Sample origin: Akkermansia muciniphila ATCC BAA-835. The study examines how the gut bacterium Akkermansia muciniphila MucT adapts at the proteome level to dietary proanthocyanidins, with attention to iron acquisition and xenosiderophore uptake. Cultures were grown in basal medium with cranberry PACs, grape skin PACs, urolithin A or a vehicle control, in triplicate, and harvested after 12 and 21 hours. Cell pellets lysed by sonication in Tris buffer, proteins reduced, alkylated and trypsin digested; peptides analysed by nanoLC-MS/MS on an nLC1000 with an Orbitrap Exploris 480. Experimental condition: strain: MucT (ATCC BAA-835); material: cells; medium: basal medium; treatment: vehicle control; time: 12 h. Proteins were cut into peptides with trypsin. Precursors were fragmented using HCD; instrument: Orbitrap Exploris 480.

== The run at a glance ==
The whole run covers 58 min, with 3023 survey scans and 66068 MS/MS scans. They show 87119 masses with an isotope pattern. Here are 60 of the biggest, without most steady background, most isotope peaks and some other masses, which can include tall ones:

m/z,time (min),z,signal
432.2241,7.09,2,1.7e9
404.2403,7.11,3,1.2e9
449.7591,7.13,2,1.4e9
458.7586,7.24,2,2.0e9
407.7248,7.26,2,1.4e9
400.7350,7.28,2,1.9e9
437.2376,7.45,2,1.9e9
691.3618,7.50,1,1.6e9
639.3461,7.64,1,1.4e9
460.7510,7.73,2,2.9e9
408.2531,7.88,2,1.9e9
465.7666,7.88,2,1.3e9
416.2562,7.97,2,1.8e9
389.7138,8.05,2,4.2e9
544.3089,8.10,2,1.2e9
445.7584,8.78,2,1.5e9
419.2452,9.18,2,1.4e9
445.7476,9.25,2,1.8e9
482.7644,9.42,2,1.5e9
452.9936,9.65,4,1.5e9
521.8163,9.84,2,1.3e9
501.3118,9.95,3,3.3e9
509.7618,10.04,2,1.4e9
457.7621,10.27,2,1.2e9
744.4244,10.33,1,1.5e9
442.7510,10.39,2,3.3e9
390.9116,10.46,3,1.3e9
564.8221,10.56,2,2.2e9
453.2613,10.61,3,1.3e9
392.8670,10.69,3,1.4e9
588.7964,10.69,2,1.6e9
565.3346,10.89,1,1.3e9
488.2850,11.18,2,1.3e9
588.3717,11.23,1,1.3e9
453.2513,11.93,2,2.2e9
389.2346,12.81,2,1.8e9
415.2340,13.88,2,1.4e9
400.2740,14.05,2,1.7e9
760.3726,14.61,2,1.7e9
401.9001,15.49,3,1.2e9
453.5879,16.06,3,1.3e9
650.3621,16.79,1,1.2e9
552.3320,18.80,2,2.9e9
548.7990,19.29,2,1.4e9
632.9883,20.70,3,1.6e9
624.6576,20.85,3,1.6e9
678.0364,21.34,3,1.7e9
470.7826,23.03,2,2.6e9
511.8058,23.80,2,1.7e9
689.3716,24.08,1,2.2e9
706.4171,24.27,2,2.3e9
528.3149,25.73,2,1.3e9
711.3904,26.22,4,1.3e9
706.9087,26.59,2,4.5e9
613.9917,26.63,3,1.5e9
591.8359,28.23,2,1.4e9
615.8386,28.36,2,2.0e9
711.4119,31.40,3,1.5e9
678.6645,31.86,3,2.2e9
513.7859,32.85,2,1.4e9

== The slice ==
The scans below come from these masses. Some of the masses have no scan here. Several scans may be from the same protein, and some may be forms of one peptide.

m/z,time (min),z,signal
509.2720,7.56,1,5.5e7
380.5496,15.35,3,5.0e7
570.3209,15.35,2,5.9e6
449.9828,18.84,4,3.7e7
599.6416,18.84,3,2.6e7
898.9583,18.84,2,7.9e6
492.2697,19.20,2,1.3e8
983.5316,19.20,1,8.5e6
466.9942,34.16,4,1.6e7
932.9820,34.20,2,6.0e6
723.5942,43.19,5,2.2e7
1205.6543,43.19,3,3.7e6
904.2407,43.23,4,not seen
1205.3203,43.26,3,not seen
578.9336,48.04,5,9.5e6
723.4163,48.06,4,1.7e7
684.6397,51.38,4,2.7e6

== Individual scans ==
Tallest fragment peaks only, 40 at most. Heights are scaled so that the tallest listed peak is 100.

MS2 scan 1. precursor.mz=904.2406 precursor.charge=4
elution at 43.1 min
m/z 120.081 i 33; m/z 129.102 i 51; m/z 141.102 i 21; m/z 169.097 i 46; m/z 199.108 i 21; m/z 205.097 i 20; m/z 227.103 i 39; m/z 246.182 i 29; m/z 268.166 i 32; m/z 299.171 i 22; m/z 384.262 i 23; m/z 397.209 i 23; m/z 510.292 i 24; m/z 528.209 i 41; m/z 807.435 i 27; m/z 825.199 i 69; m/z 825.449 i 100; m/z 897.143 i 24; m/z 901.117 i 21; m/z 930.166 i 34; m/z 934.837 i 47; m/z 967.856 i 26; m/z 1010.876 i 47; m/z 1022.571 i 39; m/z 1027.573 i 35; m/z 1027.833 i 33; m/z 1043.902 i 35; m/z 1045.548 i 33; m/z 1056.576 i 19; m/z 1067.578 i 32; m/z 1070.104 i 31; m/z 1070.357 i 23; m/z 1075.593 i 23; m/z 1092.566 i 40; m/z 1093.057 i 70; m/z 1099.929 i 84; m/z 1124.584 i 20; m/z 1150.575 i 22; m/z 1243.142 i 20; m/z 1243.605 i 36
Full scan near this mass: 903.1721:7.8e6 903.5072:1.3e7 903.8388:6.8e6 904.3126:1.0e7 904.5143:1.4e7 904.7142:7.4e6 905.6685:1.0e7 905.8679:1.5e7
Best hit: FGIPAVELVLTNLHAGGKFGQGAYKYSGGLHGVGAK (uncertain, 60%) / something else (uncertain, 40%)
Protein: DNA gyrase subunit B (gyrB, B2URM5), if the peptide is right
Identified fragments:
m/z 129.102: y1-H2O
m/z 1045.548: y11
m/z 120.081: immonium F
m/z 1075.593: b21++
m/z 205.097: b2

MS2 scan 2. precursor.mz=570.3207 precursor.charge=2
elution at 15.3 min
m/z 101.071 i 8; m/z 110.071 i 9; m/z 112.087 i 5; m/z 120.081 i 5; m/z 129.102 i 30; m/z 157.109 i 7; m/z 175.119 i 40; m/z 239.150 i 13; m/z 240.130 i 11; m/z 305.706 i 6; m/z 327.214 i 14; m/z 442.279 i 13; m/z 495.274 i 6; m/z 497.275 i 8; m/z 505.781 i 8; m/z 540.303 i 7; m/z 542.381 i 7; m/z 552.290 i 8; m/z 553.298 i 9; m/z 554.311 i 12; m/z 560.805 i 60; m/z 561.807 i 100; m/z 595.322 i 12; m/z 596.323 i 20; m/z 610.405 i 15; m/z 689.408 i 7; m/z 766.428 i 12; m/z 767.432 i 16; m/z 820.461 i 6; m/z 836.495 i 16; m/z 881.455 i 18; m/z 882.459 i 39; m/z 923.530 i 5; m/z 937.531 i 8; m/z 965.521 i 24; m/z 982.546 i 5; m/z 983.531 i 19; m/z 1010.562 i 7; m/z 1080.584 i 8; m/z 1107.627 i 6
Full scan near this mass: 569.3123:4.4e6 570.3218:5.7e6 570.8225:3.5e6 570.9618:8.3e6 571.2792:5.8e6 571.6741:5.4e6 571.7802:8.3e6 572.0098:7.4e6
Best hit: RYQIKFER (secure, 99%)
Protein: DNA gyrase subunit B (gyrB, B2URM5)
Identified fragments:
m/z 561.807: p-NH3++
m/z 175.119: y1
m/z 965.521: b7
m/z 983.531: y7
m/z 937.531: a7
m/z 101.071: immonium Q
m/z 157.109: y1-H2O
m/z 689.408: b5
m/z 820.461: y6
m/z 120.081: immonium F
m/z 112.087: immonium R-NH3
Another precursor seems to contribute: TDQTGTPSSPEPPKLR, 3+, precursor 570.96. Ions: y5 610.405, y7 836.495, y8 923.530, y9 1010.562

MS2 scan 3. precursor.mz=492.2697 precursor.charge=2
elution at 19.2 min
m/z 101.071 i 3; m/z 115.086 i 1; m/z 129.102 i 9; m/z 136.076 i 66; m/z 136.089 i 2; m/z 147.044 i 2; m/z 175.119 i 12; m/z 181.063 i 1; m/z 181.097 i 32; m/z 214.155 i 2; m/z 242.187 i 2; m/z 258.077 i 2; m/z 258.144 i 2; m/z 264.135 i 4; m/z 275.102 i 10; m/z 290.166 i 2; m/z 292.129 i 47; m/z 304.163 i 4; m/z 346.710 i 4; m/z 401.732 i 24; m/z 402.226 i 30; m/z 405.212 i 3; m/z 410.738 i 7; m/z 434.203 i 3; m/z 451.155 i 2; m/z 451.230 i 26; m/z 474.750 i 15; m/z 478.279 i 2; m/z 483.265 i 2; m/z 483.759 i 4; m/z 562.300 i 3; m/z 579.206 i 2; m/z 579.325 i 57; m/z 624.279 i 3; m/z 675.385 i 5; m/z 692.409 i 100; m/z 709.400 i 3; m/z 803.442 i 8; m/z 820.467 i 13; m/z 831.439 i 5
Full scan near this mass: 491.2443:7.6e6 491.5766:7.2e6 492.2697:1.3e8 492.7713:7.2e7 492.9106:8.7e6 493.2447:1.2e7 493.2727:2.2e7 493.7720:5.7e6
Best hit: YQIKFER (secure, 99%)
Protein: DNA gyrase subunit B (gyrB, B2URM5)
Identified fragments:
m/z 692.409: y5
m/z 136.076: immonium Y
m/z 579.325: y4
m/z 292.129: b2
m/z 402.226: y6-NH3++
m/z 451.230: y3
m/z 401.732: y6-H2O++
m/z 820.467: y6
m/z 175.119: y1
m/z 275.102: b2-NH3
m/z 803.442: y6-NH3
m/z 410.738: y6++
m/z 675.385: y5-NH3
m/z 264.135: a2
m/z 346.710: y5++
m/z 304.163: y2
m/z 483.759: p-NH3++
m/z 405.212: b3
m/z 562.300: y4-NH3
m/z 434.203: y3-NH3
m/z 101.071: immonium Q
m/z 242.187: internal IK
m/z 290.166: y4++
m/z 483.265: p-H2O++

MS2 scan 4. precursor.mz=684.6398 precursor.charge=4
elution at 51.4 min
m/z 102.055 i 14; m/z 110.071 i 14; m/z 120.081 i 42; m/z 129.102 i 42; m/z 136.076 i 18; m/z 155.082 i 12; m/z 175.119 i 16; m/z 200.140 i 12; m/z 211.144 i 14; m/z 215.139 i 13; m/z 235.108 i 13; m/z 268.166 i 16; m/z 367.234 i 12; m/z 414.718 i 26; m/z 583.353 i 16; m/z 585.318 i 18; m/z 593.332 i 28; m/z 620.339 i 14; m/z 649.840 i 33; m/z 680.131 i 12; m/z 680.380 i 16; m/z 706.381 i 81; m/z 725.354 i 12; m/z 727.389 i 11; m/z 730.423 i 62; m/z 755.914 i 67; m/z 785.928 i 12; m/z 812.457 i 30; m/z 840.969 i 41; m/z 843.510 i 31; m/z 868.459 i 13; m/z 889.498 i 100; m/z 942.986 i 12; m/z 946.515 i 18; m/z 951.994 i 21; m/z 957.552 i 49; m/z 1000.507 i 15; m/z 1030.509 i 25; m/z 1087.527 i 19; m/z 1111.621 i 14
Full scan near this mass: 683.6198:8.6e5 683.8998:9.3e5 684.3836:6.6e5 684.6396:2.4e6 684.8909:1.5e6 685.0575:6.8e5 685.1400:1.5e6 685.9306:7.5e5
Best hit: LRELAFLNPGLVIELIDEREAPAR picked at isotope +1 (secure, 99%)
Protein: DNA gyrase subunit B (gyrB, B2URM5)
Identified fragments:
m/z 889.498: y16++
m/z 706.381: y12++
m/z 755.914: y13++
m/z 730.423: b6
m/z 957.552: b8
m/z 120.081: immonium F
m/z 840.969: y15++
m/z 649.840: y11++
m/z 843.510: b7
m/z 812.457: y14++
m/z 593.332: y16+++
m/z 414.718: y7++
m/z 585.318: y10++
m/z 946.515: y17++
m/z 175.119: y1
m/z 268.166: internal PGL
m/z 680.380: p-NH3++++ M+1
m/z 583.353: b5
m/z 1111.621: b10
m/z 102.055: immonium E
m/z 367.234: internal PGLV
m/z 680.131: p-NH3++++
m/z 155.082: internal PG

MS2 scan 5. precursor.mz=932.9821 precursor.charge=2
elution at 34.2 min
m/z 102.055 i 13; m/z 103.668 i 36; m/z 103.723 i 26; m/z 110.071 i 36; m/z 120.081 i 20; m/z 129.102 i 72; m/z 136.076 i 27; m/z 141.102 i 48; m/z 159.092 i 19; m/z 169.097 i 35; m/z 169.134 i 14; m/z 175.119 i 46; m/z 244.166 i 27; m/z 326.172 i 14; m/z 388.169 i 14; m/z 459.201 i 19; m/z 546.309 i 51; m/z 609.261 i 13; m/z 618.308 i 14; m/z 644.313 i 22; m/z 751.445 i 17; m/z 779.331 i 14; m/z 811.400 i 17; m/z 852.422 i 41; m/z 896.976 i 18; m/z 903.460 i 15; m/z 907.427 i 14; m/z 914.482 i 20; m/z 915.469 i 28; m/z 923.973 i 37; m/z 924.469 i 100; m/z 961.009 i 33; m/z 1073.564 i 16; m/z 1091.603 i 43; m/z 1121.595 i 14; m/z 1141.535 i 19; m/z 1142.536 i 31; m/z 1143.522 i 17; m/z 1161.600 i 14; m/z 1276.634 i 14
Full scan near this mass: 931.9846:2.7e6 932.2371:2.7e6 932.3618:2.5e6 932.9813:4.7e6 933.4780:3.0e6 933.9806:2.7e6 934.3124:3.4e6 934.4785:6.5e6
Best hit: C[Propionamide]VNALSDWFKAEVRR (outside chance, 35%) / something else (favoured, 65%)
Protein: DNA gyrase subunit B (gyrB, B2URM5), if the peptide is right
Identified fragments:
m/z 924.469: p-NH3++
m/z 546.309: y8++
m/z 175.119: y1
m/z 1091.603: y8
m/z 923.973: p-H2O++
m/z 120.081: immonium F
m/z 459.201: b4
m/z 159.092: immonium W
m/z 388.169: b3
m/z 618.308: b10++
m/z 1276.634: y10-NH3
m/z 102.055: immonium E

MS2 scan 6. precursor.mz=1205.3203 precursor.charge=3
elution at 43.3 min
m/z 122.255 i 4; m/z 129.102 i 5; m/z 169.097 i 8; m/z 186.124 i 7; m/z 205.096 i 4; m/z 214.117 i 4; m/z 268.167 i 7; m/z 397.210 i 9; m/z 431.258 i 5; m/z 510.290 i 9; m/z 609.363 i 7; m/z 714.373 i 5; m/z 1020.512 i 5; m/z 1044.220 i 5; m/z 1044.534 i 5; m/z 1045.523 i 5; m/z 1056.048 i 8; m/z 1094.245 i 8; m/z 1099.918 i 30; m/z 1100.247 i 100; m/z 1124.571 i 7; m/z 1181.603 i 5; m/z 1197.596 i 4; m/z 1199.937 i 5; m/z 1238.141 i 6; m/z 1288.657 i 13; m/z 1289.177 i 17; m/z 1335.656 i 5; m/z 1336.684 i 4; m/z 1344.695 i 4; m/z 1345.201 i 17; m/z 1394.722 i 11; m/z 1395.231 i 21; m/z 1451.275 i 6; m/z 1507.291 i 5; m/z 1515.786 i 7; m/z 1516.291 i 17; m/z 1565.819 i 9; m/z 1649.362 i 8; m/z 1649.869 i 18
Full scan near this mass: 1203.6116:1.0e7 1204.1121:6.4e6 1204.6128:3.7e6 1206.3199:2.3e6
Best hit: FGIPAVELVLTNLHAGGKFGQGAYKYSGGLHGVGAK (uncertain, 60%) / something else (uncertain, 40%)
Protein: DNA gyrase subunit B (gyrB, B2URM5), if the peptide is right
Identified fragments:
m/z 1649.869: y17
m/z 714.373: b7
m/z 129.102: y1-H2O
m/z 1045.523: y11
m/z 431.258: y5
m/z 205.096: b2
m/z 1344.695: y27++
m/z 1336.684: y13

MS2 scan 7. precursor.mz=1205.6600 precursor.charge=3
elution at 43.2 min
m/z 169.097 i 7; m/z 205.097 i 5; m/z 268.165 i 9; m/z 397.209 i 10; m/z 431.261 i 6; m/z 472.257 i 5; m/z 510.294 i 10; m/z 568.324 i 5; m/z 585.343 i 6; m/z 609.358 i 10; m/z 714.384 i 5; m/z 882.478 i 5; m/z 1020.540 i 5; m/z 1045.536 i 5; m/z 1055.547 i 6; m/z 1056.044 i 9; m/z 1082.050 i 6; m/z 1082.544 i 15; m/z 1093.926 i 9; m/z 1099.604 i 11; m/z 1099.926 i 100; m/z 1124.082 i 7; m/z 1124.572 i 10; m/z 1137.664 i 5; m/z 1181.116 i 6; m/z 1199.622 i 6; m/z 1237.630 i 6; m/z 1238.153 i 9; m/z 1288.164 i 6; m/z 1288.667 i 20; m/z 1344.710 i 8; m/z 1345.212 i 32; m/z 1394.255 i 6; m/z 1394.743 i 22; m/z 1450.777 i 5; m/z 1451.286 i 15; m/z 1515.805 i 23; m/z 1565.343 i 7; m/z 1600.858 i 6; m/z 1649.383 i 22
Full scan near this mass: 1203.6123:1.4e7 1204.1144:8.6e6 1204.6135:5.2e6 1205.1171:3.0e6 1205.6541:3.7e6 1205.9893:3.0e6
Best hit: FGIPAVELVLTN[Deamidated]LHAGGKFGQGAYKYSGGLHGVGAK (favoured, 65%) / FGIPAVELVLTNLHAGGKFGQ[Deamidated]GAYKYSGGLHGVGAK (outside chance, 25%)
Protein: DNA gyrase subunit B (gyrB, B2URM5)
Identified fragments for the leading candidate:
m/z 1099.926: y33+++
m/z 1345.212: y27++
m/z 1515.805: y30++
m/z 1394.743: y28++
m/z 1649.383: y33++
m/z 1288.667: y26++
m/z 1451.286: y29++
m/z 510.294: internal PAVEL
m/z 397.209: internal PAVE
m/z 268.165: internal GIP
m/z 1056.044: y22++ M+1
m/z 1238.153: y25++
m/z 169.097: internal PA
m/z 1565.343: y31++
m/z 1124.082: y23++
m/z 1600.858: y32++
m/z 1199.622: p-H2O+++
m/z 431.261: y5
m/z 585.343: b6
m/z 1055.547: y22++
m/z 205.097: b2
m/z 1045.536: y11
m/z 714.384: b7
m/z 882.478: y10
m/z 568.324: y6

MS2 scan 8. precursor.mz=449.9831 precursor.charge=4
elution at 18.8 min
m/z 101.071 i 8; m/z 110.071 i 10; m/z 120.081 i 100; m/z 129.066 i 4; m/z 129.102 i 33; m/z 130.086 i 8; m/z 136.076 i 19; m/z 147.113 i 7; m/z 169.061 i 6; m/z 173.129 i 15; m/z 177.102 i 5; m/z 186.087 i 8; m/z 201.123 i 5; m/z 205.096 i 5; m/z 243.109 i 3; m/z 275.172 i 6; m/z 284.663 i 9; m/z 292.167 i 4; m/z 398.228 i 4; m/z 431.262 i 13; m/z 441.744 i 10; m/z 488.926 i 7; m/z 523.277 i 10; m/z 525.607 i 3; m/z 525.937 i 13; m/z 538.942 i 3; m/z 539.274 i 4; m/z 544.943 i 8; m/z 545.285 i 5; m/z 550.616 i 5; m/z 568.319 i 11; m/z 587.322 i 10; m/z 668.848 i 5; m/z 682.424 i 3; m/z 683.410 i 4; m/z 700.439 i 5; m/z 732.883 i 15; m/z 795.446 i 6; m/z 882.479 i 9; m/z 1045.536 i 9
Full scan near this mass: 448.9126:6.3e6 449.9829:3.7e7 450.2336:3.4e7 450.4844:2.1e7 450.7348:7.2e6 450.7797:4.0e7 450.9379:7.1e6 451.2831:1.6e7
Best hit: FGQGAYKYSGGLHGVGAK (secure, 99%)
Protein: DNA gyrase subunit B (gyrB, B2URM5)
Identified fragments:
m/z 120.081: immonium F
m/z 129.102: y1-H2O
m/z 136.076: immonium Y
m/z 732.883: y15++
m/z 431.262: y5
m/z 568.319: y6
m/z 110.071: immonium H
m/z 523.277: y11++
m/z 441.744: y10++
m/z 587.322: y12++
m/z 284.663: y6++
m/z 882.479: y10
m/z 1045.536: y11
m/z 186.087: internal GQ
m/z 101.071: immonium Q
m/z 130.086: y1-NH3
m/z 147.113: y1
m/z 488.926: y15+++
m/z 795.446: y9
m/z 275.172: y3
m/z 668.848: y13++
m/z 205.096: b2
m/z 550.616: y17+++
m/z 177.102: a2
m/z 201.123: y2-NH3
m/z 398.228: y9++
m/z 292.167: internal YK
m/z 129.066: internal GA
m/z 243.109: internal GQG

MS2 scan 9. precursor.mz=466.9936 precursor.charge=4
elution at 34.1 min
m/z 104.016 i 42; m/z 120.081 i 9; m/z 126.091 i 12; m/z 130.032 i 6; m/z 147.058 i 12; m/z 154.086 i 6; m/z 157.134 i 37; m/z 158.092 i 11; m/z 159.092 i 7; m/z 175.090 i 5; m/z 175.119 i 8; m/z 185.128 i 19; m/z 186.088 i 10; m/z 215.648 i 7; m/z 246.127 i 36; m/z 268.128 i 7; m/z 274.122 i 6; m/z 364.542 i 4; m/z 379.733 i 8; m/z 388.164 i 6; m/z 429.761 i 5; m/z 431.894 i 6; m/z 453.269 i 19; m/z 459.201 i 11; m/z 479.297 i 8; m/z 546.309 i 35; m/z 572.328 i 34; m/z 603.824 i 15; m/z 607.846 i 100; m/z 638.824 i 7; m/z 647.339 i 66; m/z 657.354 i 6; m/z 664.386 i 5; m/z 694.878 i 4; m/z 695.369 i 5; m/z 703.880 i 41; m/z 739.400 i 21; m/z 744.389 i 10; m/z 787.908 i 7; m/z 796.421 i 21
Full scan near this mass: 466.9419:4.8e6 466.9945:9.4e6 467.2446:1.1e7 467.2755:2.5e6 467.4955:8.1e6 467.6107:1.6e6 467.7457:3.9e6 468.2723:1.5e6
Best hit: C[Propionamide]VNALSDWFKAEVRR (favoured, 75%) / something else (outside chance, 25%)
Protein: DNA gyrase subunit B (gyrB, B2URM5), if the peptide is right
Identified fragments:
m/z 647.339: y10++
m/z 703.880: y11++
m/z 157.134: internal AL-CO
m/z 246.127: a2
m/z 546.309: y8++
m/z 796.421: y13++
m/z 739.400: y12++
m/z 453.269: y7++
m/z 185.128: internal AL
m/z 603.824: y9++
m/z 147.058: a1
m/z 158.092: y1-NH3
m/z 459.201: b4
m/z 186.088: internal NA
m/z 120.081: immonium F
m/z 175.119: y1
m/z 379.733: y6++
m/z 159.092: immonium W
m/z 215.648: y3++
m/z 638.824: y10-NH3++
m/z 787.908: y13-NH3++
m/z 388.164: b3
m/z 274.122: b2
m/z 431.894: y10+++
m/z 695.369: y11-NH3++
m/z 364.542: y8+++
m/z 694.878: y11-H2O++

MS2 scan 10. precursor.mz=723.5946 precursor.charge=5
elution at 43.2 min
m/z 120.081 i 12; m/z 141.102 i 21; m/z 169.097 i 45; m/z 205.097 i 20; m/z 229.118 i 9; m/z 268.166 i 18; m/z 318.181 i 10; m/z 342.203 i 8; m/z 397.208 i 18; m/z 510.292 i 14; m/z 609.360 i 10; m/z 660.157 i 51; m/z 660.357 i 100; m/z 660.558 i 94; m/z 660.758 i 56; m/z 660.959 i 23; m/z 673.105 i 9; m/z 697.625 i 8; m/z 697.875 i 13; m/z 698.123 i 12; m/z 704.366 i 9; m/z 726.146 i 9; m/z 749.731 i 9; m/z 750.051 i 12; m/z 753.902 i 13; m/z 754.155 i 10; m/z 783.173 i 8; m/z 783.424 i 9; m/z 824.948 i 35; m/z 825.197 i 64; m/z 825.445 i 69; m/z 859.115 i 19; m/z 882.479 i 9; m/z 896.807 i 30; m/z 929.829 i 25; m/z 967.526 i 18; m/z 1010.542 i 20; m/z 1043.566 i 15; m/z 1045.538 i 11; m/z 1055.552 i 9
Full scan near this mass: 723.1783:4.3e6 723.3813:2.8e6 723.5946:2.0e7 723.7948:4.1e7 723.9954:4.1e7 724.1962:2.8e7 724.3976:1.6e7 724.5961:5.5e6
Relative to scan 8, this peptide measures about 1817.03 Da heavier. The peaks in common include that scan's b2, y10 and y11.
Best hit: FGIPAVELVLTNLHAGGKFGQGAYKYSGGLHGVGAK (probable, 90%)
Protein: DNA gyrase subunit B (gyrB, B2URM5)
Identified fragments:
m/z 660.357: y33^5 M+1
m/z 660.558: y33^5 M+2
m/z 660.758: y33^5 M+3
m/z 660.157: y33^5
m/z 896.807: y27+++
m/z 929.829: y28+++
m/z 1010.542: y30+++
m/z 205.097: b2
m/z 859.115: y26+++
m/z 397.208: internal PAVE
m/z 967.526: y29+++
m/z 268.166: internal GIP
m/z 1043.566: y31+++
m/z 510.292: internal PAVEL
m/z 120.081: immonium F
m/z 1045.538: y11
m/z 318.181: b3
m/z 609.360: internal PAVELV
m/z 704.366: y14++
m/z 882.479: y10
m/z 749.731: y23+++
m/z 1055.552: y22++
m/z 342.203: internal VEL

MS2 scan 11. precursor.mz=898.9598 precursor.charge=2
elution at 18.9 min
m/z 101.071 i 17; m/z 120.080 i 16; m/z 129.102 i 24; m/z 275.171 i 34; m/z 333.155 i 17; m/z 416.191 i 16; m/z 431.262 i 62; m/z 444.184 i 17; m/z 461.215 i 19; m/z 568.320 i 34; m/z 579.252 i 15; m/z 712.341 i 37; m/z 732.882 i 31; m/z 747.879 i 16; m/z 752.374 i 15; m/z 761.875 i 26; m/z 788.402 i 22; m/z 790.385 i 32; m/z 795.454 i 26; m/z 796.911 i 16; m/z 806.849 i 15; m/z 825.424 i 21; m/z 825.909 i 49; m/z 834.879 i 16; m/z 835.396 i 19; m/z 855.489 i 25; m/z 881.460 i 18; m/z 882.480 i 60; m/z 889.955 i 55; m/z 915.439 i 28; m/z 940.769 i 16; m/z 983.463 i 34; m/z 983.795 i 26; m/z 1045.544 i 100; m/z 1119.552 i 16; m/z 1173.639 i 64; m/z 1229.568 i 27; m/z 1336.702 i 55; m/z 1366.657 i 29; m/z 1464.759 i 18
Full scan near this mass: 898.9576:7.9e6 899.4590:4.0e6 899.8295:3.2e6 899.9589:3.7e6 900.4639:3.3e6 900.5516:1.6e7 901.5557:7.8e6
Same neutral mass as scan 8, at another charge and at about the same time. Recurring here: scan 8's y3, y5, y6, y9, y10, y11 and y15++.
Best hit: FGQGAYKYSGGLHGVGAK (secure, 99%)
Protein: DNA gyrase subunit B (gyrB, B2URM5)
Identified fragments:
m/z 1045.544: y11
m/z 1173.639: y12
m/z 431.262: y5
m/z 882.480: y10
m/z 1336.702: y13
m/z 889.955: p-H2O++
m/z 825.909: b17++
m/z 712.341: b14++
m/z 568.320: y6
m/z 275.171: y3
m/z 790.385: b16++
m/z 732.882: y15++
m/z 1366.657: b13
m/z 915.439: b8
m/z 761.875: b15++
m/z 795.454: y9
m/z 129.102: y1-H2O
m/z 788.402: y16-NH3++
m/z 825.424: y17++
m/z 461.215: b5
m/z 1464.759: y15
m/z 444.184: b5-NH3
m/z 101.071: immonium Q
m/z 333.155: b3
m/z 796.911: y16++
m/z 120.080: immonium F
m/z 752.374: b7

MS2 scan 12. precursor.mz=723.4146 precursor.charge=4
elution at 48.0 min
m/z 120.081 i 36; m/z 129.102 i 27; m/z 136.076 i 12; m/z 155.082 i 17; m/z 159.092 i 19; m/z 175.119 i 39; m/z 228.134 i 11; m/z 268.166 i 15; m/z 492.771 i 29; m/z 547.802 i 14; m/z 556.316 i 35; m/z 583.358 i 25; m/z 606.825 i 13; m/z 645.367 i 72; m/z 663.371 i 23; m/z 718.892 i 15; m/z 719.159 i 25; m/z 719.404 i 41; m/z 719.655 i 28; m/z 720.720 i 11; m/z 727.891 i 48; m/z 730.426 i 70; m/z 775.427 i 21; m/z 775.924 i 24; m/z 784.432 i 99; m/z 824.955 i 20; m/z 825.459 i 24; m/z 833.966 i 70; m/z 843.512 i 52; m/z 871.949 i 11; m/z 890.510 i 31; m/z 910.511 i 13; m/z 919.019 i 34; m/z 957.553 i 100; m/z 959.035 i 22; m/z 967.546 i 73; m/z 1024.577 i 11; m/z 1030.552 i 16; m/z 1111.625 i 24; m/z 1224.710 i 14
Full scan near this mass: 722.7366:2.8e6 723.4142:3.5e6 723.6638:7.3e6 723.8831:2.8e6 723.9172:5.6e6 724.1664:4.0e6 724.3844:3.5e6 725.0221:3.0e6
Best hit: LRELAFLNPGLVIELIDEREAPARR (secure, 99%)
Protein: DNA gyrase subunit B (gyrB, B2URM5)
Identified fragments:
m/z 957.553: b8
m/z 784.432: y13++
m/z 967.546: y17++
m/z 645.367: y17+++
m/z 730.426: b6
m/z 833.966: y14++
m/z 843.512: b7
m/z 727.891: y12++
m/z 719.404: p-NH3++++ M+1
m/z 175.119: y1
m/z 120.081: immonium F
m/z 556.316: b10++
m/z 919.019: y16++
m/z 890.510: y15++
m/z 492.771: y8++
m/z 719.655: p-NH3++++ M+2
m/z 583.358: b5
m/z 719.159: p-NH3++++
m/z 1111.625: b10
m/z 775.924: y13-NH3++
m/z 825.459: y14-NH3++
m/z 663.371: y11++
m/z 959.035: y17-NH3++
m/z 775.427: y13-H2O++
m/z 824.955: y14-H2O++
m/z 155.082: internal PG
m/z 268.166: internal PGL
m/z 547.802: b10-NH3++
m/z 1224.710: b11
m/z 606.825: y10++
m/z 910.511: y16-NH3++
m/z 228.134: internal LN

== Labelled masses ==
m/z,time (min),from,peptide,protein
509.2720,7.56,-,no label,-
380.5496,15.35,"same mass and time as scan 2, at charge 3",RYQIKFER,gyrB
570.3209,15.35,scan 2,RYQIKFER,gyrB
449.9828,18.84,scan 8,FGQGAYKYSGGLHGVGAK,gyrB
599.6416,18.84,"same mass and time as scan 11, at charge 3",FGQGAYKYSGGLHGVGAK,gyrB
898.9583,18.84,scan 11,FGQGAYKYSGGLHGVGAK,gyrB
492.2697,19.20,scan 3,YQIKFER,gyrB
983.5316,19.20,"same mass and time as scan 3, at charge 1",YQIKFER,gyrB
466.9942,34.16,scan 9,C[Propionamide]VNALSDWFKAEVRR (uncertain),"gyrB, if the peptide is right"
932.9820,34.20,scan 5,C[Propionamide]VNALSDWFKAEVRR (only a guess),"gyrB, if the peptide is right"
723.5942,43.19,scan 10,FGIPAVELVLTNLHAGGKFGQGAYKYSGGLHGVGAK,gyrB
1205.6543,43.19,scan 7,FGIPAVELVLTN[Deamidated]LHAGGKFGQGAYKYSGGLHGVGAK (uncertain),gyrB
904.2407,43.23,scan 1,FGIPAVELVLTNLHAGGKFGQGAYKYSGGLHGVGAK (uncertain),"gyrB, if the peptide is right"
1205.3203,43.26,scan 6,FGIPAVELVLTNLHAGGKFGQGAYKYSGGLHGVGAK (uncertain),"gyrB, if the peptide is right"
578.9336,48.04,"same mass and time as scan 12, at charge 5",LRELAFLNPGLVIELIDEREAPARR,gyrB
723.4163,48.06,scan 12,LRELAFLNPGLVIELIDEREAPARR,gyrB
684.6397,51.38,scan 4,LRELAFLNPGLVIELIDEREAPAR picked at isotope +1,gyrB

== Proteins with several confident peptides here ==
- Scans 2, 3, 4, 7, 8, 10, 11 and 12: 6 peptides of DNA gyrase subunit B (gyrB, B2URM5). These scans cover residues 101-136, 155-162 and 208-232 of its 852 residues. Scans 1, 5, 6 and 9 may belong here too.